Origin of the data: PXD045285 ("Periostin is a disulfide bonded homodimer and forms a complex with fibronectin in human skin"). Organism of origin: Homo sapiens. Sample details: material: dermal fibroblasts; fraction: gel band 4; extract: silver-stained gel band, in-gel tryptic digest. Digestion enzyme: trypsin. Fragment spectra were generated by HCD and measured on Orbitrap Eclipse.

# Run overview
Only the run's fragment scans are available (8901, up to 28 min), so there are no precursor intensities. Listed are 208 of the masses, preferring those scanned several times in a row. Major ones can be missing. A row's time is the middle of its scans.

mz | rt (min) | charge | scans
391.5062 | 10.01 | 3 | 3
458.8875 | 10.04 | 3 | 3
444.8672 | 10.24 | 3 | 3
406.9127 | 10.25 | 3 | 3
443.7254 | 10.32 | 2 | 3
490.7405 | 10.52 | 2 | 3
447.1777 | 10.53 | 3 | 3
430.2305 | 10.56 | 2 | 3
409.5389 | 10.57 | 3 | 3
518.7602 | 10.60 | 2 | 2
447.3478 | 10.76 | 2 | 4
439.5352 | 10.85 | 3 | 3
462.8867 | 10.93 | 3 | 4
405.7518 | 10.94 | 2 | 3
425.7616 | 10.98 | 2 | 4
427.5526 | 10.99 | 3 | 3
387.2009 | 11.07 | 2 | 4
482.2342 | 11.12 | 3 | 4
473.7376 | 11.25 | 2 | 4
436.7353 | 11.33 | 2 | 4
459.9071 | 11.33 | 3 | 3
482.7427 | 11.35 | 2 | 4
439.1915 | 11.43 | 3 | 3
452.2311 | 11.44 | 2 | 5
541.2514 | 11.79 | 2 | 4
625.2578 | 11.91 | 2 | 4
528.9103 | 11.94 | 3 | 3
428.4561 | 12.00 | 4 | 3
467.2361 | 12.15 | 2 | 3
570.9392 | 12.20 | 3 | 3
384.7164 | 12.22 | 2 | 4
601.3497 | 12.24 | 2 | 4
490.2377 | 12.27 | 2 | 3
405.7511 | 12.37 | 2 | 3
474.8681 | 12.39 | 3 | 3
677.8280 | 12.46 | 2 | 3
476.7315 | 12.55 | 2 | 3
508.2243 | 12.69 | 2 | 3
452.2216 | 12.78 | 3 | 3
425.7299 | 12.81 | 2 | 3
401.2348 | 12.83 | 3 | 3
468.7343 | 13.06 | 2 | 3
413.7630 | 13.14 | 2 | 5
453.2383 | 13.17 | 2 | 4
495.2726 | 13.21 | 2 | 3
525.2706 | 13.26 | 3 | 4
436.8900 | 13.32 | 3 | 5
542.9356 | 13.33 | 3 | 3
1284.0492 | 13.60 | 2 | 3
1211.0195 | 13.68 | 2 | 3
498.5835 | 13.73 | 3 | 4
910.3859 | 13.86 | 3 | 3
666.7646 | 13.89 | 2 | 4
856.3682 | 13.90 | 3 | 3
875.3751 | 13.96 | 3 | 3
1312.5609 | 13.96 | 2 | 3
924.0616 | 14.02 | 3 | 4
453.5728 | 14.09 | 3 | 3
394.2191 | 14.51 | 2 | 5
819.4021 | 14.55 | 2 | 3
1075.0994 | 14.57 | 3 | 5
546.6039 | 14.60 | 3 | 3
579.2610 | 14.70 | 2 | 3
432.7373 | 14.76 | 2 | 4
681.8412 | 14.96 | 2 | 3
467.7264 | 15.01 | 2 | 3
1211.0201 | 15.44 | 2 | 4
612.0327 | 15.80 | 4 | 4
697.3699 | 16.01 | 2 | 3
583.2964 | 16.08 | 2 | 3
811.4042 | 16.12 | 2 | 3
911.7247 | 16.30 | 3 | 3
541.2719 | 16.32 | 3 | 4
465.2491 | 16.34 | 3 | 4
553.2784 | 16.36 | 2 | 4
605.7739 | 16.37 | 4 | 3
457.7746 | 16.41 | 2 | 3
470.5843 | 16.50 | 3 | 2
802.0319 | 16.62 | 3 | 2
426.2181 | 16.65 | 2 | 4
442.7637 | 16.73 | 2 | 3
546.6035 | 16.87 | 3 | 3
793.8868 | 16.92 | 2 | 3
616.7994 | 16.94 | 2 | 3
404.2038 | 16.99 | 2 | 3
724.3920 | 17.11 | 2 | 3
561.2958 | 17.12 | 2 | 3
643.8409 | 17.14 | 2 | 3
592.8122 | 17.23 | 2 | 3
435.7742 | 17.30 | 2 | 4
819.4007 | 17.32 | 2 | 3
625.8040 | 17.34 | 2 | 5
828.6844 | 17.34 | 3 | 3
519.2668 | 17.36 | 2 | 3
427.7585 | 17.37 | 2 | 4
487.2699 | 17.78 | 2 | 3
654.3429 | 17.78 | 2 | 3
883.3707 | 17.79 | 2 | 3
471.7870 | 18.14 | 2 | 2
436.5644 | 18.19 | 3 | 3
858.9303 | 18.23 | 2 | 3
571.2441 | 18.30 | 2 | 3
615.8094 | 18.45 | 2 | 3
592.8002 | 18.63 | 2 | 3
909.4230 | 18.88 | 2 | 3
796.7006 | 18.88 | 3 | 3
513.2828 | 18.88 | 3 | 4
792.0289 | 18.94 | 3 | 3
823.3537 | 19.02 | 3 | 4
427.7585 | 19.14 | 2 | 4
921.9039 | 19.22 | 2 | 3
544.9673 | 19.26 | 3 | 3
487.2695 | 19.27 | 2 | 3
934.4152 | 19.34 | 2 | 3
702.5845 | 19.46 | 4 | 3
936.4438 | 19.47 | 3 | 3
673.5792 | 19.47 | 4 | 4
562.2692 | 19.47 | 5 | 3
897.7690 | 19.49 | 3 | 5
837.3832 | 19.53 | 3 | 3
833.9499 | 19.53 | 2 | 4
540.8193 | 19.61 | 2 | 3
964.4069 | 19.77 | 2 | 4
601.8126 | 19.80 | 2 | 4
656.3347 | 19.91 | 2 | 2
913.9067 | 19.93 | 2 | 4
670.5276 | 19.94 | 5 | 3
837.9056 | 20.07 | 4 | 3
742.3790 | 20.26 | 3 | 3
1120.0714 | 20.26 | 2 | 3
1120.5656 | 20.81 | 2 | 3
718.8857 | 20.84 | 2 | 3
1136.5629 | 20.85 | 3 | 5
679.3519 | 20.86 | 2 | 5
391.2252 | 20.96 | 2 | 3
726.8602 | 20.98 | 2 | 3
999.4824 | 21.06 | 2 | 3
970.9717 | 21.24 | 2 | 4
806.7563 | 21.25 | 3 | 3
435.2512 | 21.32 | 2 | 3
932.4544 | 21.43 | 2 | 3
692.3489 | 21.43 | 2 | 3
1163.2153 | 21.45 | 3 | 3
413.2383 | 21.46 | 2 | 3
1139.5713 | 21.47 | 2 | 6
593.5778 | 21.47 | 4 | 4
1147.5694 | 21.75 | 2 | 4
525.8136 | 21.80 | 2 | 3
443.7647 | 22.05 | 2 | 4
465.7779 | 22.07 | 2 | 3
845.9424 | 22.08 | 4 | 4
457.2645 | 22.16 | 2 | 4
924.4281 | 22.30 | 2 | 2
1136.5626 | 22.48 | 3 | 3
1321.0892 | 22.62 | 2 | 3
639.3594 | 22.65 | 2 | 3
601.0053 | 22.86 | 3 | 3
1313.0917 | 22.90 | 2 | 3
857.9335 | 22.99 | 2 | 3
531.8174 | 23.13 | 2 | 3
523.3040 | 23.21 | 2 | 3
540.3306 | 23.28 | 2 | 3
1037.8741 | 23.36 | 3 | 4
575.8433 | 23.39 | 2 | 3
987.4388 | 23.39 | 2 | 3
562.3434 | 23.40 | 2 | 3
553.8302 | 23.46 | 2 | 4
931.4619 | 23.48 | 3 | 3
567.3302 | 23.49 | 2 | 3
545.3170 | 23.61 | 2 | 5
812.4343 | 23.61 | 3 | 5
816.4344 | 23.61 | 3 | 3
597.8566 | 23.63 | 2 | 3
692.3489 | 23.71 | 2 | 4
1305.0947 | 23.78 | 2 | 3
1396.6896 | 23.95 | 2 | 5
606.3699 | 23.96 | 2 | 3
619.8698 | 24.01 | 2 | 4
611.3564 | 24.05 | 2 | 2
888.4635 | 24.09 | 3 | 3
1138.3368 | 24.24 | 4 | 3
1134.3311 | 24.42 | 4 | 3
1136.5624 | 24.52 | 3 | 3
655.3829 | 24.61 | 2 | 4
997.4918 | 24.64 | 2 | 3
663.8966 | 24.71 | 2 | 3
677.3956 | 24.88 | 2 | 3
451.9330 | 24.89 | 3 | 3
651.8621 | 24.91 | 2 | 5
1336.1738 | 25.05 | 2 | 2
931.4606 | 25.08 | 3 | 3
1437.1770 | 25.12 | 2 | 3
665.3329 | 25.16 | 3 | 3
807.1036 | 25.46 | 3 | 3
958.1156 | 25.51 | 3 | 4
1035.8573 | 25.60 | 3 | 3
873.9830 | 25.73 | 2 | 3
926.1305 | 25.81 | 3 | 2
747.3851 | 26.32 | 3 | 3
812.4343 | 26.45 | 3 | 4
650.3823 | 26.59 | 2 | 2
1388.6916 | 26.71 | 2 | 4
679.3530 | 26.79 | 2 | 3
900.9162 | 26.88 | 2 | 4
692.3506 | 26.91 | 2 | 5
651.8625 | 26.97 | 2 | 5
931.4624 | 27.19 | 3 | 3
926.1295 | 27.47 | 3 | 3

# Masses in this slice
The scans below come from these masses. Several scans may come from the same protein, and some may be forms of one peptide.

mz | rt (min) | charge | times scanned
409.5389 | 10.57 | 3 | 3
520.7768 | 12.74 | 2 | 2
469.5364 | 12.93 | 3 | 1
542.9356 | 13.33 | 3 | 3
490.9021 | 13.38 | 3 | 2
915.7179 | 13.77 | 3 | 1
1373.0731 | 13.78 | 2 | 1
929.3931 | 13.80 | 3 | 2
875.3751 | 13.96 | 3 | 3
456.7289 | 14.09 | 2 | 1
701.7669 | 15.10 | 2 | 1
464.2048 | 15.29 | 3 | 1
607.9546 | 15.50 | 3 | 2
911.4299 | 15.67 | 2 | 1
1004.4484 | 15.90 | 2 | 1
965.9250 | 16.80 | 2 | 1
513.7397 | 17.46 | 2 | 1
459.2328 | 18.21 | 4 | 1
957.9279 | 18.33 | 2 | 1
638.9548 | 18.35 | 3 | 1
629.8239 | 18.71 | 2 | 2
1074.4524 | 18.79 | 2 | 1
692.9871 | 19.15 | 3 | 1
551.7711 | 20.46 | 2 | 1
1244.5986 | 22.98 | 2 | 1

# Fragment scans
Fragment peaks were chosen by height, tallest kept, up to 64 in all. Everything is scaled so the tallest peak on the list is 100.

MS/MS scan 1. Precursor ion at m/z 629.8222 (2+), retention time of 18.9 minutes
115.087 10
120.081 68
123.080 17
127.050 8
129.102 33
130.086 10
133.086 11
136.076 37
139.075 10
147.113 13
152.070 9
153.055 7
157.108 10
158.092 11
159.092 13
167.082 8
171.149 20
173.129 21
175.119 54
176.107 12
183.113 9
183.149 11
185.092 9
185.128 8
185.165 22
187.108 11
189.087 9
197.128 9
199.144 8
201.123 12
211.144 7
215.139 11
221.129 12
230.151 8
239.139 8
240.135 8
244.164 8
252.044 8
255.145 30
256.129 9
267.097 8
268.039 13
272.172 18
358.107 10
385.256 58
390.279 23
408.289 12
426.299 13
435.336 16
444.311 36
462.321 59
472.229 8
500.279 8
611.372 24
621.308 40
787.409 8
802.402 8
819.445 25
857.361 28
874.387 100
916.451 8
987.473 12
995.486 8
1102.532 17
Annotation: 175.119 (y(1)+); 272.172 (y(2)+); 385.256 (y(3)+); 500.279 (y(4)+); 787.409 (y(6)+); 916.451 (y(7)+); 1102.532 (y(8)+); 472.229 (b(3)+); 874.387 (b(6)+); 987.473 (b(7)+); 157.108 (y(1)-H2O+); 158.092 (y(1)-NH3+); 255.145 (y(2)-NH3+); 857.361 (b(6)-NH3+); 621.308 (p-NH3++); 159.092 (immonium W)
Rank 1: RWELC[+71.0371]DIPR
Match confidence: fairly confident
From: Plasminogen (PLG, P00747)

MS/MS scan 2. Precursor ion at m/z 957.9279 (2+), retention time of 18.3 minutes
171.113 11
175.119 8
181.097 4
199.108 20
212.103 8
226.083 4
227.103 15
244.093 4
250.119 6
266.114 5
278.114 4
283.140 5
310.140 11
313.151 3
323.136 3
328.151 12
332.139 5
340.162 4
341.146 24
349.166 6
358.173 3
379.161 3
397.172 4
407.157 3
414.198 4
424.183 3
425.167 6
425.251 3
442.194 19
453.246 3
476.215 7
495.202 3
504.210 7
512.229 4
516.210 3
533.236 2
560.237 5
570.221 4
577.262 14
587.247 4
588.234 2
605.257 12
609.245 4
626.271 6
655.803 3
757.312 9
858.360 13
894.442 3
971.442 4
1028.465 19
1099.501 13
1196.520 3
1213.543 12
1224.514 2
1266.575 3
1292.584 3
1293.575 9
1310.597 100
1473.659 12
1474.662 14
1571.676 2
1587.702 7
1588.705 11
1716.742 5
Annotation: 175.119 (y(1)+); 349.166 (y(2)+); 512.229 (y(3)+); 626.271 (y(4)+); 757.312 (y(5)+); 858.360 (y(6)+); 971.442 (y(7)+); 1028.465 (y(8)+); 1099.501 (y(9)+); 1213.543 (y(10)+); 1310.597 (y(11)+); 655.803 (y(11)++); 1473.659 (y(12)+); 1587.702 (y(13)+); 1716.742 (y(14)+); 199.108 (b(2)+); 328.151 (b(3)+); 442.194 (b(4)+); 605.257 (b(5)+); 332.139 (y(2)-NH3+); 495.202 (y(3)-NH3+); 609.245 (y(4)-NH3+); 1196.520 (y(10)-NH3+); 1292.584 (y(11)-H2O+); 1293.575 (y(11)-NH3+); 181.097 (b(2)-H2O+); 310.140 (b(3)-H2O+); 424.183 (b(4)-H2O+); 425.167 (b(4)-NH3+); 587.247 (b(5)-H2O+); 588.234 (b(5)-NH3+); 171.113 (a(2)+); 414.198 (a(4)+); 577.262 (a(5)+); 212.103 (int. PN); 226.083 (int. EN-H2O); 227.103 (int. PE); 244.093 (int. EN); 250.119 (int. NY-CO); 278.114 (int. NY); 283.140 (int. PNA); 323.136 (int. PEN-H2O); 340.162 (int. PNAG); 341.146 (int. PEN); 407.157 (int. ENY); 453.246 (int. PNAGL); 504.210 (int. PENY); 1474.662 (y(12)+ M+1); 1588.705 (y(13)+ M+1)
Rank 1: TPENYPNAGLTMNYC[+71.0371]R
Match confidence: fairly confident
From: Plasminogen (PLG, P00747)

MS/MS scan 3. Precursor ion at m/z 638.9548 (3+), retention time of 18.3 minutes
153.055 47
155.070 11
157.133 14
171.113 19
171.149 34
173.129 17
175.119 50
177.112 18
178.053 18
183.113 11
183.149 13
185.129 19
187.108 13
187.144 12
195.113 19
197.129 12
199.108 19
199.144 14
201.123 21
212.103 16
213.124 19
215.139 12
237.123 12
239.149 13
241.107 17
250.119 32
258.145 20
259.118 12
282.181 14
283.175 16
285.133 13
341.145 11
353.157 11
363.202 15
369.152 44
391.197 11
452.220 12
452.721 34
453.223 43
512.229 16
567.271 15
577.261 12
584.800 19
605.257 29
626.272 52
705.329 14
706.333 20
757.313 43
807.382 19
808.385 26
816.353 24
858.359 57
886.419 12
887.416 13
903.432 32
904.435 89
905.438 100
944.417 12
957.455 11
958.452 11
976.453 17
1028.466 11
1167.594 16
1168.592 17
The same neutral mass as scan 2, at another charge and at about the same time. The peaks in common include that scan's b(2)+, b(5)+, y(1)+, y(3)+, y(4)+, y(5)+, y(6)+ and y(8)+.
Annotation: 175.119 (y(1)+); 512.229 (y(3)+); 626.272 (y(4)+); 757.313 (y(5)+); 858.359 (y(6)+); 1028.466 (y(8)+); 199.108 (b(2)+); 605.257 (b(5)+); 816.353 (b(7)+); 944.417 (b(9)+); 171.113 (a(2)+); 577.261 (a(5)+); 341.145 (int. PEN)
Rank 1: TPENYPNAGLTMNYC[+71.0371]R
Match confidence: fairly confident
From: Plasminogen (PLG, P00747)

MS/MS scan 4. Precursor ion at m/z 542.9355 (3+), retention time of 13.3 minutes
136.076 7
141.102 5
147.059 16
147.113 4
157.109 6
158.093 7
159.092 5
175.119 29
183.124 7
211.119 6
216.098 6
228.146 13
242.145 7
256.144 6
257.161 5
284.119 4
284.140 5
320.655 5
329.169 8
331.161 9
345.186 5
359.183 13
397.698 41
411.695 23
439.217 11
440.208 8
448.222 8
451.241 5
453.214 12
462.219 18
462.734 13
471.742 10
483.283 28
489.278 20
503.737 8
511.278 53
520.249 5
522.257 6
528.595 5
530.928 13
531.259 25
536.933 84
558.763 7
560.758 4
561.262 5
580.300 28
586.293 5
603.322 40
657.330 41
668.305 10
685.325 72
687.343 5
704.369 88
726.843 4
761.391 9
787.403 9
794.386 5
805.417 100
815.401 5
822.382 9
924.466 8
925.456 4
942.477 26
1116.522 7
Annotation: 175.119 (y(1)+); 489.278 (y(4)+); 603.322 (y(5)+); 704.369 (y(6)+); 805.417 (y(7)+); 942.477 (y(8)+); 471.742 (y(8)++); 1116.522 (y(9)+); 558.763 (y(9)++); 228.146 (b(2)+); 511.278 (b(4)+); 256.144 (b(4)++); 685.325 (b(5)+); 822.382 (b(6)+); 411.695 (b(6)++); 462.219 (b(7)++); 726.843 (b(12)++); 157.109 (y(1)-H2O+); 158.093 (y(1)-NH3+); 257.161 (y(2)-NH3+); 586.293 (y(5)-NH3+); 687.343 (y(6)-NH3+); 787.403 (y(7)-H2O+); 924.466 (y(8)-H2O+); 925.456 (y(8)-NH3+); 462.734 (y(8)-H2O++); 211.119 (b(2)-NH3+); 453.214 (b(7)-H2O++); 503.737 (b(8)-H2O++); 560.758 (b(9)-H2O++); 483.283 (a(4)+); 657.330 (a(5)+); 794.386 (a(6)+); 536.933 (p-H2O+++); 216.098 (int. TN); 284.140 (int. PW); 159.092 (immonium W); 561.262 (b(9)-H2O++ M+1)
Rank 1: RAPWC[+71.0371]HTTNSQVR
Match confidence: fairly confident
From: Plasminogen (PLG, P00747)

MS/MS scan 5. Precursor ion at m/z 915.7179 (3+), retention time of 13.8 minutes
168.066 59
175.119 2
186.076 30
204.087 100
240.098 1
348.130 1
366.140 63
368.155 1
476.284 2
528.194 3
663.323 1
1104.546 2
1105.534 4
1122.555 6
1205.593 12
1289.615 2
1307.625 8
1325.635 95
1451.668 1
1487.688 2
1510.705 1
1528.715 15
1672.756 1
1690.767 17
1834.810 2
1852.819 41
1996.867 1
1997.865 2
Annotation: 175.119 (y(1)+); 476.284 (y(4)+); 240.098 (b(2)-H2O+); 368.155 (b(3)-H2O+); 168.066 (oxonium HexNAc-2H2O); 186.076 (oxonium HexNAc-H2O); 204.087 (oxonium HexNAc); 366.140 (oxonium HexHexNAc); 528.194 (oxonium Hex2HexNAc); 663.323 (Y1++); 1122.555 (Y0+); 1325.635 (Y1+); 1528.715 (Y2+); 1690.767 (Y3+); 1852.819 (Y4+)
Rank 1: EQQFN(HexNAc4Hex5)STIR
Match confidence: fairly confident

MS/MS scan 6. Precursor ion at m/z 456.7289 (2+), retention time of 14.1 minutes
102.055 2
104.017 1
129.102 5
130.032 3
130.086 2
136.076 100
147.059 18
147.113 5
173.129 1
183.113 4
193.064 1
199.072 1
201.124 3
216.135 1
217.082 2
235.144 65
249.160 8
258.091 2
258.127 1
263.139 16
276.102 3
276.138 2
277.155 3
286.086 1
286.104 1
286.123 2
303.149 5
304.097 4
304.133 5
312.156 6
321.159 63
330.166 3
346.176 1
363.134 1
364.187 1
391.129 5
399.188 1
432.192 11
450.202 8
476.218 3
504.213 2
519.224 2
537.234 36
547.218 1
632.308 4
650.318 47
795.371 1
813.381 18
Annotation: 147.113 (y(1)+); 321.159 (y(2)+); 450.202 (y(3)+); 537.234 (y(4)+); 650.318 (y(5)+); 813.381 (y(6)+); 263.139 (b(2)+); 129.102 (y(1)-H2O+); 130.086 (y(1)-NH3+); 303.149 (y(2)-H2O+); 304.133 (y(2)-NH3+); 432.192 (y(3)-H2O+); 519.224 (y(4)-H2O+); 632.308 (y(5)-H2O+); 795.371 (y(6)-H2O+); 235.144 (a(2)+); 173.129 (int. LS-CO); 183.113 (int. LS-H2O); 199.072 (int. SE-H2O); 201.124 (int. LS); 217.082 (int. SE); 249.160 (int. YL-CO); 276.102 (int. EC[+71.0371]-CO); 277.155 (int. YL); 286.086 (int. EC[+71.0371]-H2O); 304.097 (int. EC[+71.0371]); 312.156 (int. LSE-H2O); 330.166 (int. LSE); 346.176 (int. YLS-H2O); 364.187 (int. YLS); 391.129 (int. SEC[+71.0371]); 504.213 (int. LSEC[+71.0371]); 102.055 (immonium E); 136.076 (immonium Y)
Rank 1: VYLSEC[+71.0371]K
Match confidence: fairly confident
From: Plasminogen (PLG, P00747)

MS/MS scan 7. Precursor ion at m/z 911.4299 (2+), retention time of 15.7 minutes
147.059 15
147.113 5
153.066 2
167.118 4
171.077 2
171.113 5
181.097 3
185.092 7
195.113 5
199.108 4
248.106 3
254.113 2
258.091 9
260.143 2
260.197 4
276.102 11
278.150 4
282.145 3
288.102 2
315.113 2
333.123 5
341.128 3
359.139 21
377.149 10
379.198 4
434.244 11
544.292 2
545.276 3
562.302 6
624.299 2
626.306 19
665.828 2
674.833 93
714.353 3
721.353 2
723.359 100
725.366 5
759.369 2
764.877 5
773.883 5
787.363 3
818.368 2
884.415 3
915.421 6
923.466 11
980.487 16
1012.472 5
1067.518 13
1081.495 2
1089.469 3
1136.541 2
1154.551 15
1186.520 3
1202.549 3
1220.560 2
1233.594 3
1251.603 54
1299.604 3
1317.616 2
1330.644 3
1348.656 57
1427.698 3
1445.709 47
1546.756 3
Annotation: 147.113 (y(1)+); 260.197 (y(2)+); 434.244 (y(3)+); 562.302 (y(4)+); 725.366 (y(5)+); 923.466 (y(7)+); 980.487 (y(8)+); 1067.518 (y(9)+); 1154.551 (y(10)+); 1251.603 (y(11)+); 626.306 (y(11)++); 1348.656 (y(12)+); 674.833 (y(12)++); 1445.709 (y(13)+); 723.359 (y(13)++); 1546.756 (y(14)+); 773.883 (y(14)++); 276.102 (b(2)+); 377.149 (b(3)+); 544.292 (y(4)-H2O+); 545.276 (y(4)-NH3+); 1136.541 (y(10)-H2O+); 1233.594 (y(11)-H2O+); 1330.644 (y(12)-H2O+); 665.828 (y(12)-H2O++); 1427.698 (y(13)-H2O+); 714.353 (y(13)-H2O++); 764.877 (y(14)-H2O++); 258.091 (b(2)-H2O+); 359.139 (b(3)-H2O+); 147.059 (a(1)+); 248.106 (a(2)+); 167.118 (int. PP-CO); 171.113 (int. TP-CO); 181.097 (int. TP-H2O); 185.092 (int. PS); 195.113 (int. PP); 199.108 (int. TP); 282.145 (int. PPS); 379.198 (int. PPPS)
Rank 1: C[+71.0371]TTPPPSSGPTYQC[+71.0371]LK
Match confidence: fairly confident
From: Plasminogen (PLG, P00747)

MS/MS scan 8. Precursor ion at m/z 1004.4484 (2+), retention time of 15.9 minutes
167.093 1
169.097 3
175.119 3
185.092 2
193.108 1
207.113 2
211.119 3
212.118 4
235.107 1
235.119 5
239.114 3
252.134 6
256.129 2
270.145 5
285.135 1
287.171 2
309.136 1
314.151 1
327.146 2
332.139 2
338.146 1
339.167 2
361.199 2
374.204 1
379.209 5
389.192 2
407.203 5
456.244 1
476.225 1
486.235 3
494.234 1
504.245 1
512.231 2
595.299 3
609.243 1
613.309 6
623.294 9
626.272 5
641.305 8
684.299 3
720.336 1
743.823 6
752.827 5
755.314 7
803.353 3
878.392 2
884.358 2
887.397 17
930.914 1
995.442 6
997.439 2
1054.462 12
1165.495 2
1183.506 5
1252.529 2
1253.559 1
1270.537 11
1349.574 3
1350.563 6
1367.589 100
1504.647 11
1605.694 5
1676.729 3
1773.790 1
Annotation: 175.119 (y(1)+); 512.231 (y(3)+); 626.272 (y(4)+); 755.314 (y(5)+); 884.358 (y(6)+); 997.439 (y(7)+); 1054.462 (y(8)+); 1183.506 (y(9)+); 1270.537 (y(10)+); 1367.589 (y(11)+); 684.299 (y(11)++); 1504.647 (y(12)+); 752.827 (y(12)++); 1605.694 (y(13)+); 803.353 (y(13)++); 1676.729 (y(14)+); 1773.790 (y(15)+); 887.397 (y(15)++); 930.914 (y(16)++); 235.107 (b(2)+); 504.245 (b(5)+); 641.305 (b(6)+); 332.139 (y(2)-NH3+); 609.243 (y(4)-NH3+); 1165.495 (y(9)-H2O+); 1252.529 (y(10)-H2O+); 1349.574 (y(11)-H2O+); 1350.563 (y(11)-NH3+); 743.823 (y(12)-H2O++); 878.392 (y(15)-H2O++); 314.151 (b(3)-H2O+); 486.235 (b(5)-H2O+); 623.294 (b(6)-H2O+); 207.113 (a(2)+); 613.309 (a(6)+); 995.442 (p-H2O++); 169.097 (int. PA); 185.092 (int. SP); 211.119 (int. TH-CO); 235.119 (int. HP); 239.114 (int. TH); 252.134 (int. PAT-H2O); 256.129 (int. SPA); 270.145 (int. PAT); 407.203 (int. PATH)
Rank 1: FSPATHPSEGLEENYC[+71.0371]R
Match confidence: fairly confident
From: Plasminogen (PLG, P00747)

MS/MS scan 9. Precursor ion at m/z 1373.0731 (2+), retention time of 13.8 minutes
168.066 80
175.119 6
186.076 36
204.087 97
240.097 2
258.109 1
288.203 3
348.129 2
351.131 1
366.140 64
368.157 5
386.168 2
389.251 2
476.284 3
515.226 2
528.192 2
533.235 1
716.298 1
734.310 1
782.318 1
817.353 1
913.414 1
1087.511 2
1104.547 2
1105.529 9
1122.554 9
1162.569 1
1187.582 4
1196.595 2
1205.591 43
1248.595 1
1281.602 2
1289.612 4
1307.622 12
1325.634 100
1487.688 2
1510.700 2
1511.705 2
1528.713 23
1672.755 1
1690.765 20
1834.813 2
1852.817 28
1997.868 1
Annotation: 175.119 (y(1)+); 288.203 (y(2)+); 389.251 (y(3)+); 476.284 (y(4)+); 258.109 (b(2)+); 386.168 (b(3)+); 533.235 (b(4)+); 734.310 (b(6)+); 240.097 (b(2)-H2O+); 368.157 (b(3)-H2O+); 515.226 (b(4)-H2O+); 716.298 (b(6)-H2O+); 817.353 (b(7)-H2O+); 168.066 (oxonium HexNAc-2H2O); 186.076 (oxonium HexNAc-H2O); 204.087 (oxonium HexNAc); 366.140 (oxonium HexHexNAc); 528.192 (oxonium Hex2HexNAc); 1122.554 (Y0+); 1325.634 (Y1+); 1528.713 (Y2+); 1690.765 (Y3+); 1852.817 (Y4+)
Rank 1: EQQFN(HexNAc4Hex5)STIR
Match confidence: fairly confident

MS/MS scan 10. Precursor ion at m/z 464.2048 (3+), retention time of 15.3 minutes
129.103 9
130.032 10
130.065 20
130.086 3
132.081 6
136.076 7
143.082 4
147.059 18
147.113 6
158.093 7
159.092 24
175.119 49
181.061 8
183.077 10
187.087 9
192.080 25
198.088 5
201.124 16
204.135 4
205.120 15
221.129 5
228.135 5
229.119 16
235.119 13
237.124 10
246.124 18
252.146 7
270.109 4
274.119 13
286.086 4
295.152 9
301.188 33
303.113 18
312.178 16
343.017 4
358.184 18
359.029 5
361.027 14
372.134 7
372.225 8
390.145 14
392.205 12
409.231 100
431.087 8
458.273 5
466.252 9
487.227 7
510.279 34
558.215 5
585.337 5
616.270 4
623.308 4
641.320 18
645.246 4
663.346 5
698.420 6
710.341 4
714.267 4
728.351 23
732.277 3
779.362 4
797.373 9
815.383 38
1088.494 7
Annotation: 175.119 (y(1)+); 312.178 (y(2)+); 409.231 (y(3)+); 205.120 (y(3)++); 510.279 (y(4)+); 641.320 (y(5)+); 728.351 (y(6)+); 815.383 (y(7)+); 1088.494 (y(9)+); 303.113 (b(2)+); 390.145 (b(3)+); 158.093 (y(1)-NH3+); 295.152 (y(2)-NH3+); 392.205 (y(3)-NH3+); 623.308 (y(5)-H2O+); 710.341 (y(6)-H2O+); 797.373 (y(7)-H2O+); 286.086 (b(2)-NH3+); 372.134 (b(3)-H2O+); 558.215 (b(4)-H2O+); 645.246 (b(5)-H2O+); 732.277 (b(6)-H2O+); 147.059 (a(1)+); 235.119 (int. PH); 246.124 (int. SW-CO); 274.119 (int. SW); 159.092 (immonium W)
Rank 1: C[+71.0371]QSWSSMTPHR
Match confidence: fairly confident
From: Plasminogen (PLG, P00747) (or a close relative)

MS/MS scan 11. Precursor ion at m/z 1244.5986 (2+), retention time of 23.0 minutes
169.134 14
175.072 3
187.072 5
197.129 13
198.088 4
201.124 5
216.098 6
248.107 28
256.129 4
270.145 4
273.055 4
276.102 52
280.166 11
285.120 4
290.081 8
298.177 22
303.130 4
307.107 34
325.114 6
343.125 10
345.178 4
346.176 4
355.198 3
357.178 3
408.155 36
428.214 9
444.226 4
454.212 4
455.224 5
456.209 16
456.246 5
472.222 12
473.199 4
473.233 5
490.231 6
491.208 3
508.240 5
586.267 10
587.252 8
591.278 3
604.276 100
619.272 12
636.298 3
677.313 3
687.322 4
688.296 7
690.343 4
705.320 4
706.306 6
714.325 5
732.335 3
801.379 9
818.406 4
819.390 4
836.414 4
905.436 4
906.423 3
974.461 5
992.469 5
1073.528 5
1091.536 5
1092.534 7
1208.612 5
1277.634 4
Annotation: 307.107 (y(2)+); 408.155 (y(3)+); 604.276 (y(5)+); 732.335 (y(6)+); 216.098 (b(2)+); 303.130 (b(3)+); 473.233 (b(5)+); 636.298 (b(6)+); 836.414 (b(8)+); 1208.612 (b(12)+); 290.081 (y(2)-NH3+); 586.267 (y(5)-H2O+); 587.252 (y(5)-NH3+); 714.325 (y(6)-H2O+); 198.088 (b(2)-H2O+); 285.120 (b(3)-H2O+); 343.125 (b(4)-NH3+); 455.224 (b(5)-H2O+); 456.209 (b(5)-NH3+); 619.272 (b(6)-NH3+); 705.320 (b(7)-H2O+); 706.306 (b(7)-NH3+); 818.406 (b(8)-H2O+); 819.390 (b(8)-NH3+); 905.436 (b(9)-H2O+); 906.423 (b(9)-NH3+); 992.469 (b(10)-H2O+); 1091.536 (b(11)-H2O+); 1277.634 (b(13)-H2O+); 169.134 (int. PV-CO); 175.072 (int. SS); 197.129 (int. PV); 201.124 (int. SL); 248.107 (int. TC[+71.0371]-CO); 276.102 (int. TC[+71.0371]); 280.166 (int. PVT-H2O); 298.177 (int. PVT); 345.178 (int. SSGL); 472.222 (int. PVTC[+71.0371]); 1092.534 (b(11)-H2O+ M+1)
Rank 1: QSSGLYSLSSVVSVTSSSQPVTC[+71.0371]N
Match confidence: fairly confident

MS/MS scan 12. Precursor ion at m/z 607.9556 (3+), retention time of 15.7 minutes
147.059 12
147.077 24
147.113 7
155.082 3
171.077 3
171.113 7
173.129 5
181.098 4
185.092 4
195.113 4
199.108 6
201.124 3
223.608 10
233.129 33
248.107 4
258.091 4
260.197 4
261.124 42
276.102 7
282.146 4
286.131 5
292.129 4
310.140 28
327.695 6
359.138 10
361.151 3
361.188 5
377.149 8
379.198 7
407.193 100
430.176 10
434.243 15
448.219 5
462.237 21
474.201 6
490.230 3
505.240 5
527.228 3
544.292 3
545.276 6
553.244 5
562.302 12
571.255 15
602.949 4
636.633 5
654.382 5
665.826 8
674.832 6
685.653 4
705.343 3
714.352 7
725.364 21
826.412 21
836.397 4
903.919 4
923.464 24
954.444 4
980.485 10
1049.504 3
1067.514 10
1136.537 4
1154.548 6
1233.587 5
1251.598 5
Same neutral mass as scan 7, at another charge and at about the same time. Shared peaks include that scan's y(4)+, y(5)+, y(7)+, y(8)+, y(9)+, y(10)+, y(11)+ and y(12)++.
Annotation: 147.113 (y(1)+); 260.197 (y(2)+); 434.243 (y(3)+); 562.302 (y(4)+); 725.364 (y(5)+); 826.412 (y(6)+); 923.464 (y(7)+); 462.237 (y(7)++); 980.485 (y(8)+); 1067.514 (y(9)+); 1154.548 (y(10)+); 1251.598 (y(11)+); 674.832 (y(12)++); 276.102 (b(2)+); 377.149 (b(3)+); 474.201 (b(4)+); 571.255 (b(5)+); 544.292 (y(4)-H2O+); 545.276 (y(4)-NH3+); 1049.504 (y(9)-H2O+); 1136.537 (y(10)-H2O+); 1233.587 (y(11)-H2O+); 665.826 (y(12)-H2O++); 714.352 (y(13)-H2O++); 258.091 (b(2)-H2O+); 359.138 (b(3)-H2O+); 553.244 (b(5)-H2O+); 147.059 (a(1)+); 248.107 (a(2)+); 155.082 (int. GP); 171.113 (int. TP-CO); 181.098 (int. TP-H2O); 185.092 (int. PS); 195.113 (int. PP); 199.108 (int. TP); 282.146 (int. PPS); 292.129 (int. YQ); 379.198 (int. PPPS); 490.230 (int. PTYQ)
Rank 1: C[+71.0371]TTPPPSSGPTYQC[+71.0371]LK
Match confidence: fairly confident
From: Plasminogen (PLG, P00747)

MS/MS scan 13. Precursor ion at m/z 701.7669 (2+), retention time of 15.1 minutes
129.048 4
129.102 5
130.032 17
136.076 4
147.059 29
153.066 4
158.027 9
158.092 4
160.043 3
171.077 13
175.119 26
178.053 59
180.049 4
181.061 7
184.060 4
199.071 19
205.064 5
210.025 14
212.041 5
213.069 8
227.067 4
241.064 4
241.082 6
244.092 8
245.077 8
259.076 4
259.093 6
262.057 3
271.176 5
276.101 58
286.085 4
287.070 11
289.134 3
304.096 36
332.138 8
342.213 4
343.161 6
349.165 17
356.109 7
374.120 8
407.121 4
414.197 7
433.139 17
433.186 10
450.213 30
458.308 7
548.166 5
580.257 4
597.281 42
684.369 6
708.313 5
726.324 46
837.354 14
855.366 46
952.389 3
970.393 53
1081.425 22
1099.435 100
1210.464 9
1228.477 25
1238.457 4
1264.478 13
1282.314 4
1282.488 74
Annotation: 175.119 (y(1)+); 349.165 (y(2)+); 450.213 (y(3)+); 597.281 (y(4)+); 726.324 (y(5)+); 855.366 (y(6)+); 970.393 (y(7)+); 1099.435 (y(8)+); 1228.477 (y(9)+); 304.096 (b(2)+); 433.139 (b(3)+); 548.166 (b(4)+); 158.092 (y(1)-NH3+); 332.138 (y(2)-NH3+); 433.186 (y(3)-NH3+); 580.257 (y(4)-NH3+); 708.313 (y(5)-H2O+); 837.354 (y(6)-H2O+); 952.389 (y(7)-H2O+); 1081.425 (y(8)-H2O+); 1210.464 (y(9)-H2O+); 286.085 (b(2)-H2O+); 147.059 (a(1)+); 276.101 (a(2)+); 227.067 (int. ED-H2O); 241.082 (int. EE-H2O); 245.077 (int. ED); 259.093 (int. EE); 356.109 (int. EED-H2O); 374.120 (int. EED)
Rank 1: C[+71.0371]EEDEEFTC[+71.0371]R
Match confidence: fairly confident
From: Plasminogen (PLG, P00747)

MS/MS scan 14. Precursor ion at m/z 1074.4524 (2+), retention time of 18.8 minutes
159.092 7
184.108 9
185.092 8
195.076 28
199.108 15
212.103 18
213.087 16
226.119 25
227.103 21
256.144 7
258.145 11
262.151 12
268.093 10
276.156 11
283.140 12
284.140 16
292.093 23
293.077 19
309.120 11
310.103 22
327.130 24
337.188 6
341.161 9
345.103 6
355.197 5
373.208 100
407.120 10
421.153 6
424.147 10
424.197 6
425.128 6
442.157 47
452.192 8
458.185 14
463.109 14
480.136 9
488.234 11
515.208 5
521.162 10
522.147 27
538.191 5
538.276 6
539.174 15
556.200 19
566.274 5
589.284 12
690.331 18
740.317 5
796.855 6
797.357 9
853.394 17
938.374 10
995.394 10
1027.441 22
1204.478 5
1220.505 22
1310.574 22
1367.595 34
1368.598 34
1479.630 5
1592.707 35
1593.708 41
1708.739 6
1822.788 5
Annotation: 276.156 (y(2)+); 373.208 (y(3)+); 488.234 (y(4)+); 589.284 (y(5)+); 690.331 (y(6)+); 853.394 (y(7)+); 1027.441 (y(8)+); 1310.574 (y(10)+); 1367.595 (y(11)+); 1592.707 (y(13)+); 796.855 (y(13)++); 212.103 (b(2)+); 327.130 (b(3)+); 556.200 (b(5)+); 258.145 (y(2)-H2O+); 355.197 (y(3)-H2O+); 195.076 (b(2)-NH3+); 309.120 (b(3)-H2O+); 310.103 (b(3)-NH3+); 424.147 (b(4)-NH3+); 538.191 (b(5)-H2O+); 539.174 (b(5)-NH3+); 184.108 (a(2)+); 185.092 (int. PD-CO); 199.108 (int. PE-CO); 213.087 (int. PD); 226.119 (int. PQ); 227.103 (int. PE); 256.144 (int. PW-CO); 283.140 (int. PQG); 284.140 (int. PW); 341.161 (int. GPW); 345.103 (int. DND); 442.157 (int. PDND); 458.185 (int. PWC[+71.0371]); 515.208 (int. GPWC[+71.0371]); 566.274 (int. PQGPW); 740.317 (int. PQGPWC[+71.0371]); 159.092 (immonium W); 797.357 (y(13)++ M+1); 1368.598 (y(11)+ M+1); 1593.708 (y(13)+ M+1)
Rank 1: NPDNDPQGPWC[+71.0371]YTTDPEK
Match confidence: fairly confident
From: Plasminogen (PLG, P00747)

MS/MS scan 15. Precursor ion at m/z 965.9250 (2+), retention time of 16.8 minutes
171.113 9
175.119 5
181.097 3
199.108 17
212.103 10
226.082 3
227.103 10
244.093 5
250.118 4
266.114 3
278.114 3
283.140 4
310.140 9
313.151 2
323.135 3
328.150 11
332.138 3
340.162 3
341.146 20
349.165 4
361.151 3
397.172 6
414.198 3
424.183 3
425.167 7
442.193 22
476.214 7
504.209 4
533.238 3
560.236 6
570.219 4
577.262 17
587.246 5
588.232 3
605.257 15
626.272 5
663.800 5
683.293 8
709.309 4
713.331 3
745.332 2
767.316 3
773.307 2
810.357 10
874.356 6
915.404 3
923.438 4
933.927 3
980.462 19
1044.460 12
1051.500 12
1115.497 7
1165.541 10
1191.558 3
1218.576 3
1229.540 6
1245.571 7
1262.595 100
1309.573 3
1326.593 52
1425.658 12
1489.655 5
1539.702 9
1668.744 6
Compared with scan 3, this peptide measures about 15.99 Da heavier. The peaks in common include that scan's b(2)+, b(5)+, y(1)+ and y(4)+. Shifted by that mass: that scan's y(5)+ to 773.307, y(6)+ to 874.356, y(8)+ to 1044.460.
Annotation: 175.119 (y(1)+); 349.165 (y(2)+); 626.272 (y(4)+); 773.307 (y(5)+); 874.356 (y(6)+); 1044.460 (y(8)+); 1115.497 (y(9)+); 1229.540 (y(10)+); 1326.593 (y(11)+); 663.800 (y(11)++); 1489.655 (y(12)+); 745.332 (y(12)++); 915.404 (y(15)++); 199.108 (b(2)+); 328.150 (b(3)+); 442.193 (b(4)+); 605.257 (b(5)+); 332.138 (y(2)-NH3+); 709.309 (y(5)-CH4SO+); 810.357 (y(6)-CH4SO+); 923.438 (y(7)-CH4SO+); 980.462 (y(8)-CH4SO+); 1051.500 (y(9)-CH4SO+); 1165.541 (y(10)-CH4SO+); 1262.595 (y(11)-CH4SO+); 1309.573 (y(11)-NH3+); 1425.658 (y(12)-CH4SO+); 713.331 (y(12)-CH4SO++); 1539.702 (y(13)-CH4SO+); 1668.744 (y(14)-CH4SO+); 181.097 (b(2)-H2O+); 310.140 (b(3)-H2O+); 424.183 (b(4)-H2O+); 425.167 (b(4)-NH3+); 587.246 (b(5)-H2O+); 588.232 (b(5)-NH3+); 171.113 (a(2)+); 414.198 (a(4)+); 577.262 (a(5)+); 933.927 (p-CH4SO++); 212.103 (int. PN); 226.082 (int. EN-H2O); 227.103 (int. PE); 244.093 (int. EN); 250.118 (int. NY-CO); 278.114 (int. NY); 283.140 (int. PNA); 323.135 (int. PEN-H2O); 340.162 (int. PNAG); 341.146 (int. PEN); 476.214 (int. LTM[+15.9949]N); 504.209 (int. PENY)
Rank 1: TPENYPNAGLTM[+15.9949]NYC[+71.0371]R
Match confidence: fairly confident
From: Plasminogen (PLG, P00747)

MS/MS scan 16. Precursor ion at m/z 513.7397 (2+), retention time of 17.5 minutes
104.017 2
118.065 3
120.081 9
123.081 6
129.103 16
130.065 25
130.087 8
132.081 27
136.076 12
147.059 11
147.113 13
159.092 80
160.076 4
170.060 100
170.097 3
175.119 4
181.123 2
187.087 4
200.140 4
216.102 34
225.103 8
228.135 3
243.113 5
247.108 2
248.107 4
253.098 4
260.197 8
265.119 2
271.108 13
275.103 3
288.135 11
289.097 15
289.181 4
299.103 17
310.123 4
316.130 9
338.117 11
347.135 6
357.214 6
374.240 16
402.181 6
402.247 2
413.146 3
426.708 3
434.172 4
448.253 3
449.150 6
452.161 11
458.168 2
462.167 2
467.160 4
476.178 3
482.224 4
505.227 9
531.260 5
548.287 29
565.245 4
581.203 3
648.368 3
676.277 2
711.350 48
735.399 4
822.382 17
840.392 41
Annotation: 147.113 (y(1)+); 260.197 (y(2)+); 374.240 (y(3)+); 548.287 (y(4)+); 711.350 (y(5)+); 840.392 (y(6)+); 316.130 (b(2)+); 129.103 (y(1)-H2O+); 130.087 (y(1)-NH3+); 357.214 (y(3)-NH3+); 531.260 (y(4)-NH3+); 822.382 (y(6)-H2O+); 288.135 (a(2)+); 505.227 (p-NH3++); 200.140 (int. NL-CO); 228.135 (int. NL); 289.097 (int. C[+71.0371]N); 310.123 (int. YC[+71.0371]-CO); 338.117 (int. YC[+71.0371]); 402.181 (int. C[+71.0371]NL); 449.150 (int. EYC[+71.0371]-H2O); 452.161 (int. YC[+71.0371]N); 467.160 (int. EYC[+71.0371]); 565.245 (int. YC[+71.0371]NL); 581.203 (int. EYC[+71.0371]N); 136.076 (immonium Y); 159.092 (immonium W)
Rank 1: WEYC[+71.0371]NLK
Match confidence: fairly confident
From: Plasminogen (PLG, P00747)

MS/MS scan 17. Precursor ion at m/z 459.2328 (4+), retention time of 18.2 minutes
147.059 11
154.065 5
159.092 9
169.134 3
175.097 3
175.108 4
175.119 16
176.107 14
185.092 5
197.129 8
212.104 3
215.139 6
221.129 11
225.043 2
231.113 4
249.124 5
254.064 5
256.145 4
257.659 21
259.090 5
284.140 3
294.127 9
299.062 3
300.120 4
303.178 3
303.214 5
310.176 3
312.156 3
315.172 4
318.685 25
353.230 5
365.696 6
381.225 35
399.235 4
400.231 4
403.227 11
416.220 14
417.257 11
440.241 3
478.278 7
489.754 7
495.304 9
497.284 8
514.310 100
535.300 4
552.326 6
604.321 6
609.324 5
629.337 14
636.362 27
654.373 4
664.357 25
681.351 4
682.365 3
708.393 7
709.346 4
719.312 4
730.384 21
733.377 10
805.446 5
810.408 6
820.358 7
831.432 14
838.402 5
Annotation: 175.119 (y(1)+); 303.214 (y(2)+); 417.257 (y(3)+); 514.310 (y(4)+); 257.659 (y(4)++); 629.337 (y(5)+); 315.172 (y(5)++); 730.384 (y(6)+); 365.696 (y(6)++); 831.432 (y(7)+); 416.220 (y(7)++); 489.754 (y(8)++); 399.235 (b(3)+); 682.365 (b(5)+); 400.231 (y(3)-NH3+); 497.284 (y(4)-NH3+); 381.225 (b(3)-H2O+); 478.278 (b(4)-H2O+); 664.357 (b(5)-H2O+); 838.402 (b(6)-H2O+); 215.139 (a(2)+); 654.373 (a(5)+); 212.104 (int. PN); 221.129 (int. FT-CO); 231.113 (int. FT-H2O); 249.124 (int. FT); 256.145 (int. PW-CO); 284.140 (int. PW); 440.241 (int. RPW); 159.092 (immonium W)
Rank 1: ELRPWC[+71.0371]FTTDPNKR
Match confidence: fairly confident
From: Plasminogen (PLG, P00747)

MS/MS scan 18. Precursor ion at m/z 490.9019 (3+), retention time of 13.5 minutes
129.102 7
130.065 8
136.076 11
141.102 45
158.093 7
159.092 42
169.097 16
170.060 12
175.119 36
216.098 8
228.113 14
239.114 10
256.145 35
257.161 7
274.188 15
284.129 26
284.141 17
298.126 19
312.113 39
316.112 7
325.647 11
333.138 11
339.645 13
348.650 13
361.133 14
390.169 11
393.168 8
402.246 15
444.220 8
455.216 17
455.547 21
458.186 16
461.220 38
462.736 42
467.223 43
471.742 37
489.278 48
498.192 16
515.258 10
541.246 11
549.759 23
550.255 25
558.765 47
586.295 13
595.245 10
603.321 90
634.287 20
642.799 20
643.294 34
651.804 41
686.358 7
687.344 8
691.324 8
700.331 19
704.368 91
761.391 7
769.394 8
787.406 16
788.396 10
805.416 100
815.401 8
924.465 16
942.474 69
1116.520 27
Relative to scan 4, the neutral mass is about 156.10 Da lighter. Shared peaks include that scan's y(4)+, y(5)+, y(6)+, y(7)+, y(8)+, y(8)++, y(9)+ and y(9)++.
Annotation: 175.119 (y(1)+); 274.188 (y(2)+); 402.246 (y(3)+); 489.278 (y(4)+); 603.321 (y(5)+); 704.368 (y(6)+); 805.416 (y(7)+); 942.474 (y(8)+); 471.742 (y(8)++); 1116.520 (y(9)+); 558.765 (y(9)++); 651.804 (y(10)++); 700.331 (y(11)++); 467.223 (y(11)+++); 169.097 (b(2)+); 158.093 (y(1)-NH3+); 257.161 (y(2)-NH3+); 586.295 (y(5)-NH3+); 686.358 (y(6)-H2O+); 687.344 (y(6)-NH3+); 787.406 (y(7)-H2O+); 788.396 (y(7)-NH3+); 924.465 (y(8)-H2O+); 462.736 (y(8)-H2O++); 549.759 (y(9)-H2O++); 550.255 (y(9)-NH3++); 642.799 (y(10)-H2O++); 643.294 (y(10)-NH3++); 691.324 (y(11)-H2O++); 141.102 (a(2)+); 216.098 (int. TN); 239.114 (int. HT); 256.145 (int. PW-CO); 284.141 (int. PW); 312.113 (int. C[+71.0371]H); 333.138 (int. WC[+71.0371]-CO); 361.133 (int. WC[+71.0371]); 458.186 (int. PWC[+71.0371]); 498.192 (int. WC[+71.0371]H); 595.245 (int. PWC[+71.0371]H); 159.092 (immonium W)
Rank 1: APWC[+71.0371]HTTNSQVR
Match confidence: fairly confident
From: Plasminogen (PLG, P00747)

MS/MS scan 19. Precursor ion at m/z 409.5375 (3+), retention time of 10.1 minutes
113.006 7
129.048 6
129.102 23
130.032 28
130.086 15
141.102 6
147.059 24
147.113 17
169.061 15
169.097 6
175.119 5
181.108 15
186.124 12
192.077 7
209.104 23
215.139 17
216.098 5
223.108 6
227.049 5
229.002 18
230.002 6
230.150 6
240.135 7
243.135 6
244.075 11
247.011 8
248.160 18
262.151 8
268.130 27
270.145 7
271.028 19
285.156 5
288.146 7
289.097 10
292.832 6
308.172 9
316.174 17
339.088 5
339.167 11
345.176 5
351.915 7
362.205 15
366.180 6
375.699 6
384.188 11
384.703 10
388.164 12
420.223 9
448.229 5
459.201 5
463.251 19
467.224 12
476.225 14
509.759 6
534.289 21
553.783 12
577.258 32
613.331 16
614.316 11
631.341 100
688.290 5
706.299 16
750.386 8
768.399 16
Annotation: 147.113 (y(1)+); 248.160 (y(2)+); 362.205 (y(3)+); 463.251 (y(4)+); 534.289 (y(5)+); 631.341 (y(6)+); 316.174 (y(6)++); 768.399 (y(7)+); 384.703 (y(7)++); 420.223 (y(8)++); 289.097 (b(2)+); 388.164 (b(3)+); 459.201 (b(4)+); 129.102 (y(1)-H2O+); 130.086 (y(1)-NH3+); 230.150 (y(2)-H2O+); 345.176 (y(3)-NH3+); 613.331 (y(6)-H2O+); 614.316 (y(6)-NH3+); 750.386 (y(7)-H2O+); 375.699 (y(7)-H2O++); 147.059 (a(1)+); 141.102 (int. PA-CO); 169.097 (int. PA); 181.108 (int. AH-CO); 209.104 (int. AH); 216.098 (int. TN); 270.145 (int. PAT); 285.156 (int. NVA); 308.172 (int. VAH); 384.188 (int. PATN)
Rank 1: C[+71.0371]NVAHPATNTK
Match confidence: fairly confident

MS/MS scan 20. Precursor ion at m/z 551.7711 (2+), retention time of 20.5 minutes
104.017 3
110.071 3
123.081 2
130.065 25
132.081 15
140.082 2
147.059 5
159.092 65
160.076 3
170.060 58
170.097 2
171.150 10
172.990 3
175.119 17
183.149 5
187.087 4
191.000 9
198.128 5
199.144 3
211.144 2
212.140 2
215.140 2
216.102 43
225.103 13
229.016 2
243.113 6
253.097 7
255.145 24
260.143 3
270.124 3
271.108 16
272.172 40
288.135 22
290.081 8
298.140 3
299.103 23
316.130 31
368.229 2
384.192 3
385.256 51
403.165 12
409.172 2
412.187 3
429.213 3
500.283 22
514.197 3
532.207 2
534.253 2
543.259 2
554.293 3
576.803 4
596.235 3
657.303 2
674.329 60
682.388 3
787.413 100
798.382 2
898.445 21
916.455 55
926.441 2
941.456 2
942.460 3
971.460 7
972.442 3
Relative to scan 1, this peptide measures about 156.10 Da lighter. Shared peaks include scan 1's y(1)+, y(2)+, y(3)+, y(4)+, y(6)+ and y(7)+. Shifted by that mass: scan 1's b(3)+ to 316.130 (b(2)+ here).
Annotation: 175.119 (y(1)+); 272.172 (y(2)+); 385.256 (y(3)+); 500.283 (y(4)+); 674.329 (y(5)+); 787.413 (y(6)+); 916.455 (y(7)+); 316.130 (b(2)+); 429.213 (b(3)+); 255.145 (y(2)-NH3+); 368.229 (y(3)-NH3+); 657.303 (y(5)-NH3+); 898.445 (y(7)-H2O+); 288.135 (a(2)+); 543.259 (p-NH3++); 183.149 (int. IP-CO); 211.144 (int. IP); 290.081 (int. C[+71.0371]D); 403.165 (int. LC[+71.0371]D); 532.207 (int. ELC[+71.0371]D); 159.092 (immonium W)
Rank 1: WELC[+71.0371]DIPR
Match confidence: fairly confident
From: Plasminogen (PLG, P00747)

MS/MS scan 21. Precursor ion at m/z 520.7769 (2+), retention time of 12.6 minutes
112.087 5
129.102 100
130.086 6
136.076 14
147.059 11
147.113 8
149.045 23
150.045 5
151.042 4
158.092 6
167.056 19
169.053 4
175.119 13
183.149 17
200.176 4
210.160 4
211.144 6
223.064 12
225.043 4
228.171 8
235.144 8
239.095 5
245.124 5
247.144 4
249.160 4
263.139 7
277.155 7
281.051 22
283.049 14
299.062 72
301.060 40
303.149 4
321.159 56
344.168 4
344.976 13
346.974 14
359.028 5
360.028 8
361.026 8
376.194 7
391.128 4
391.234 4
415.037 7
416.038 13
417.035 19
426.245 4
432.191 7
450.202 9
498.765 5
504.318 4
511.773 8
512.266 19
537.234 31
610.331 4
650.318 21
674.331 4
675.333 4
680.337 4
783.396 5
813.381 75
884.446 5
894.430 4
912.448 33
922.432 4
Compared with scan 6, the neutral mass is about 128.10 Da heavier. Shared peaks include that scan's y(1)+, y(2)+, y(3)+, y(4)+, y(5)+ and y(6)+. Moved by the same mass: that scan's b(2)+ to 391.234 (b(3)+ here).
Annotation: 147.113 (y(1)+); 321.159 (y(2)+); 450.202 (y(3)+); 537.234 (y(4)+); 650.318 (y(5)+); 813.381 (y(6)+); 912.448 (y(7)+); 228.171 (b(2)+); 391.234 (b(3)+); 504.318 (b(4)+); 894.430 (b(7)+); 129.102 (y(1)-H2O+); 130.086 (y(1)-NH3+); 303.149 (y(2)-H2O+); 432.191 (y(3)-H2O+); 210.160 (b(2)-H2O+); 211.144 (b(2)-NH3+); 200.176 (a(2)+); 511.773 (p-H2O++); 512.266 (p-NH3++); 391.128 (int. SEC[+71.0371]); 136.076 (immonium Y)
Rank 1: KVYLSEC[+71.0371]K
Match confidence: fairly confident
From: Plasminogen (PLG, P00747)

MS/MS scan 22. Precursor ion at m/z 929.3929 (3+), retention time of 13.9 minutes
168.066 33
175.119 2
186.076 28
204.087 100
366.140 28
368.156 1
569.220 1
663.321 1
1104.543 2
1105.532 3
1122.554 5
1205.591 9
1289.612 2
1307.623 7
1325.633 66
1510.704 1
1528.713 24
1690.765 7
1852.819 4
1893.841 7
Annotation: none made
Rank 1: not identified

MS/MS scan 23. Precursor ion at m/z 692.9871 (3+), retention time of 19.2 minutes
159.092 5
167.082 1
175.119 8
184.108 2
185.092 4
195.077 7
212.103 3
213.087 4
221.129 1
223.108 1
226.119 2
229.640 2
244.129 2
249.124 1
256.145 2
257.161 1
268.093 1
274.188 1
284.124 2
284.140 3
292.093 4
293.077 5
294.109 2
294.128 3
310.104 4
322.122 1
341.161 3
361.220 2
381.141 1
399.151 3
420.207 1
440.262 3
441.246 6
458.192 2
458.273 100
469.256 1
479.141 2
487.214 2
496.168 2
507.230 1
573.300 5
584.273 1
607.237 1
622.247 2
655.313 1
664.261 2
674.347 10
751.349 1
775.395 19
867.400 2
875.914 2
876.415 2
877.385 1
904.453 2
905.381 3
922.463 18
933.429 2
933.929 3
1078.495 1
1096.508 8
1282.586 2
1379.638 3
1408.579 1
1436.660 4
Annotation: 175.119 (y(1)+); 274.188 (y(2)+); 361.220 (y(3)+); 458.273 (y(4)+); 229.640 (y(4)++); 573.300 (y(5)+); 674.347 (y(6)+); 775.395 (y(7)+); 922.463 (y(8)+); 1096.508 (y(9)+); 1282.586 (y(10)+); 1379.638 (y(11)+); 1436.660 (y(12)+); 875.914 (y(15)++); 933.429 (y(16)++); 212.103 (b(2)+); 257.161 (y(2)-NH3+); 440.262 (y(4)-H2O+); 441.246 (y(4)-NH3+); 221.129 (y(4)-NH3++); 904.453 (y(8)-H2O+); 1078.495 (y(9)-H2O+); 867.400 (y(15)-NH3++); 195.077 (b(2)-NH3+); 310.104 (b(3)-NH3+); 381.141 (b(4)-NH3+); 496.168 (b(5)-NH3+); 184.108 (a(2)+); 167.082 (int. PS-H2O); 185.092 (int. PS); 213.087 (int. PD); 244.129 (int. DK); 249.124 (int. FT); 256.145 (int. PW-CO); 284.124 (int. PDA); 284.140 (int. PW); 294.128 (int. C[+71.0371]F-CO); 322.122 (int. C[+71.0371]F); 341.161 (int. GPW); 399.151 (int. PDAD); 469.256 (int. KGPW); 159.092 (immonium W); 876.415 (y(15)++ M+1); 933.929 (y(16)++ M+1)
Rank 1: NPDADKGPWC[+71.0371]FTTDPSVR
Match confidence: fairly confident
From: Plasminogen (PLG, P00747)

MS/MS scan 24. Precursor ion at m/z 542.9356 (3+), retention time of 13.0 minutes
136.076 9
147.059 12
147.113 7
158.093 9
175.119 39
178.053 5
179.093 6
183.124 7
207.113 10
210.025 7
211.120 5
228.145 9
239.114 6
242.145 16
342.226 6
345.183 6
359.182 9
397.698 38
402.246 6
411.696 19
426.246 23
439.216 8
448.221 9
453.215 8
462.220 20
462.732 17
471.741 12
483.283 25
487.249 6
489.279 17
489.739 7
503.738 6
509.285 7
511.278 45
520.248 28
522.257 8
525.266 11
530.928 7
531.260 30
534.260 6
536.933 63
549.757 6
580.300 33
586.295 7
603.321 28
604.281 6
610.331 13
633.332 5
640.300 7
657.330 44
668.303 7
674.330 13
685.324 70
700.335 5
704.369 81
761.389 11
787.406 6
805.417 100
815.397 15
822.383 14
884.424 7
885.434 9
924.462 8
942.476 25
Same precursor as scan 4 and at about the same time. The peaks in common include scan 4's b(7)++, y(1)+, y(4)+, y(5)+, y(6)+, y(7)+, y(8)+ and y(8)++.
Annotation: 175.119 (y(1)+); 402.246 (y(3)+); 489.279 (y(4)+); 603.321 (y(5)+); 704.369 (y(6)+); 805.417 (y(7)+); 942.476 (y(8)+); 471.741 (y(8)++); 700.335 (y(11)++); 228.145 (b(2)+); 511.278 (b(4)+); 685.324 (b(5)+); 822.383 (b(6)+); 411.696 (b(6)++); 462.220 (b(7)++); 158.093 (y(1)-NH3+); 586.295 (y(5)-NH3+); 787.406 (y(7)-H2O+); 924.462 (y(8)-H2O+); 462.732 (y(8)-H2O++); 549.757 (y(9)-H2O++); 211.120 (b(2)-NH3+); 668.303 (b(5)-NH3+); 453.215 (b(7)-H2O++); 503.738 (b(8)-H2O++); 604.281 (b(10)-H2O++); 483.283 (a(4)+); 657.330 (a(5)+); 536.933 (p-H2O+++); 239.114 (int. HT)
Rank 1: RAPWC[+71.0371]HTTNSQVR
Match confidence: fairly confident
From: Plasminogen (PLG, P00747)

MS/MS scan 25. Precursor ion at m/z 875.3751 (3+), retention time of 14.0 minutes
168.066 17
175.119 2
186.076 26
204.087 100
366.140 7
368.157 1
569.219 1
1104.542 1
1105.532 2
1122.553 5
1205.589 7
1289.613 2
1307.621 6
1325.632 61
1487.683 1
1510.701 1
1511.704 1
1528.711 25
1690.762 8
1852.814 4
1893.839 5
Annotation: none made
Rank 1: no confident match

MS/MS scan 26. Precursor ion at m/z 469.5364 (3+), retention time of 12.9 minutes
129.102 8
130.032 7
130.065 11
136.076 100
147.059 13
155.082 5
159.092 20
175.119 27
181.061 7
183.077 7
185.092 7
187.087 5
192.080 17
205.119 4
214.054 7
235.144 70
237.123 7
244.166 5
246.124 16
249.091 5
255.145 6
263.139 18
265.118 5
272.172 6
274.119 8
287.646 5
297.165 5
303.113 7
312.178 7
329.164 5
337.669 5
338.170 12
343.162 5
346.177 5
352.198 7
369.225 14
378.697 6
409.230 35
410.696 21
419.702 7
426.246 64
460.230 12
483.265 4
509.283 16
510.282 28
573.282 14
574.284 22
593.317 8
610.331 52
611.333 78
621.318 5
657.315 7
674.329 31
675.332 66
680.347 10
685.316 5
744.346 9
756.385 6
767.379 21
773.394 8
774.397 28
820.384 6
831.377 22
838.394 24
Compared with scan 10, the neutral mass is about 15.99 Da heavier. Shared peaks include that scan's b(2)+, y(1)+, y(2)+, y(3)+, y(3)++ and y(4)+. Moved by the same mass: scan 10's y(5)+ to 657.315, y(6)+ to 744.346, y(7)+ to 831.377.
Annotation: 175.119 (y(1)+); 312.178 (y(2)+); 409.230 (y(3)+); 205.119 (y(3)++); 510.282 (y(4)+); 657.315 (y(5)+); 329.164 (y(5)++); 744.346 (y(6)+); 831.377 (y(7)+); 303.113 (b(2)+); 593.317 (y(5)-CH4SO+); 680.347 (y(6)-CH4SO+); 767.379 (y(7)-CH4SO+); 147.059 (a(1)+); 159.092 (immonium W)
Rank 1: C[+71.0371]QSWSSM[+15.9949]TPHR
Match confidence: fairly confident
From: Plasminogen (PLG, P00747) (or a close relative)

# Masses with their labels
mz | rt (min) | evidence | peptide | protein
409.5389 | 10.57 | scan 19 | C[+71.0371]NVAHPATNTK | -
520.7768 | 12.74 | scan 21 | KVYLSEC[+71.0371]K | PLG
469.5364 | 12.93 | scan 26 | C[+71.0371]QSWSSM[+15.9949]TPHR | PLG (or a close relative)
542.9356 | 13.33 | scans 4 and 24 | RAPWC[+71.0371]HTTNSQVR | PLG
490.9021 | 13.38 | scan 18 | APWC[+71.0371]HTTNSQVR | PLG
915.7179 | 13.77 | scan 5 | EQQFN(HexNAc4Hex5)STIR | -
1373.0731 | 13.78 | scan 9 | EQQFN(HexNAc4Hex5)STIR | -
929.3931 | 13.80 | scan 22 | unknown | -
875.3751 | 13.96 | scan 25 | unknown | -
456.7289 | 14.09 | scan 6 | VYLSEC[+71.0371]K | PLG
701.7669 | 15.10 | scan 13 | C[+71.0371]EEDEEFTC[+71.0371]R | PLG
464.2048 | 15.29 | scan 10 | C[+71.0371]QSWSSMTPHR | PLG (or a close relative)
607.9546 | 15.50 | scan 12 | C[+71.0371]TTPPPSSGPTYQC[+71.0371]LK | PLG
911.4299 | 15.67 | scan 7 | C[+71.0371]TTPPPSSGPTYQC[+71.0371]LK | PLG
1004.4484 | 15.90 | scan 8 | FSPATHPSEGLEENYC[+71.0371]R | PLG
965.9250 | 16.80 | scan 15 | TPENYPNAGLTM[+15.9949]NYC[+71.0371]R | PLG
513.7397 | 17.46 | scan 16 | WEYC[+71.0371]NLK | PLG
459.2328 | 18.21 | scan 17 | ELRPWC[+71.0371]FTTDPNKR | PLG
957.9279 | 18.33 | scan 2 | TPENYPNAGLTMNYC[+71.0371]R | PLG
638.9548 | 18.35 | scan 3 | TPENYPNAGLTMNYC[+71.0371]R | PLG
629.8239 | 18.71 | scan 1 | RWELC[+71.0371]DIPR | PLG
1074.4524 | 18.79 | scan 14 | NPDNDPQGPWC[+71.0371]YTTDPEK | PLG
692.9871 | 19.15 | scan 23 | NPDADKGPWC[+71.0371]FTTDPSVR | PLG
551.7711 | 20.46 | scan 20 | WELC[+71.0371]DIPR | PLG
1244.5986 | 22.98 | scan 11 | QSSGLYSLSSVVSVTSSSQPVTC[+71.0371]N | -

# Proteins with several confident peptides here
- Scans 1, 2, 3, 4, 6, 7, 8, 10, 12, 13, 14, 15, 16, 17, 18, 20, 21, 23, 24 and 26: 15 peptides of Plasminogen (PLG, P00747). These scans cover residues 53-62, 97-104, 137-171, 240-277, 331-343, 398-408 and 412-452 of its 810 residues. 1 of the peptides could also come from a close relative.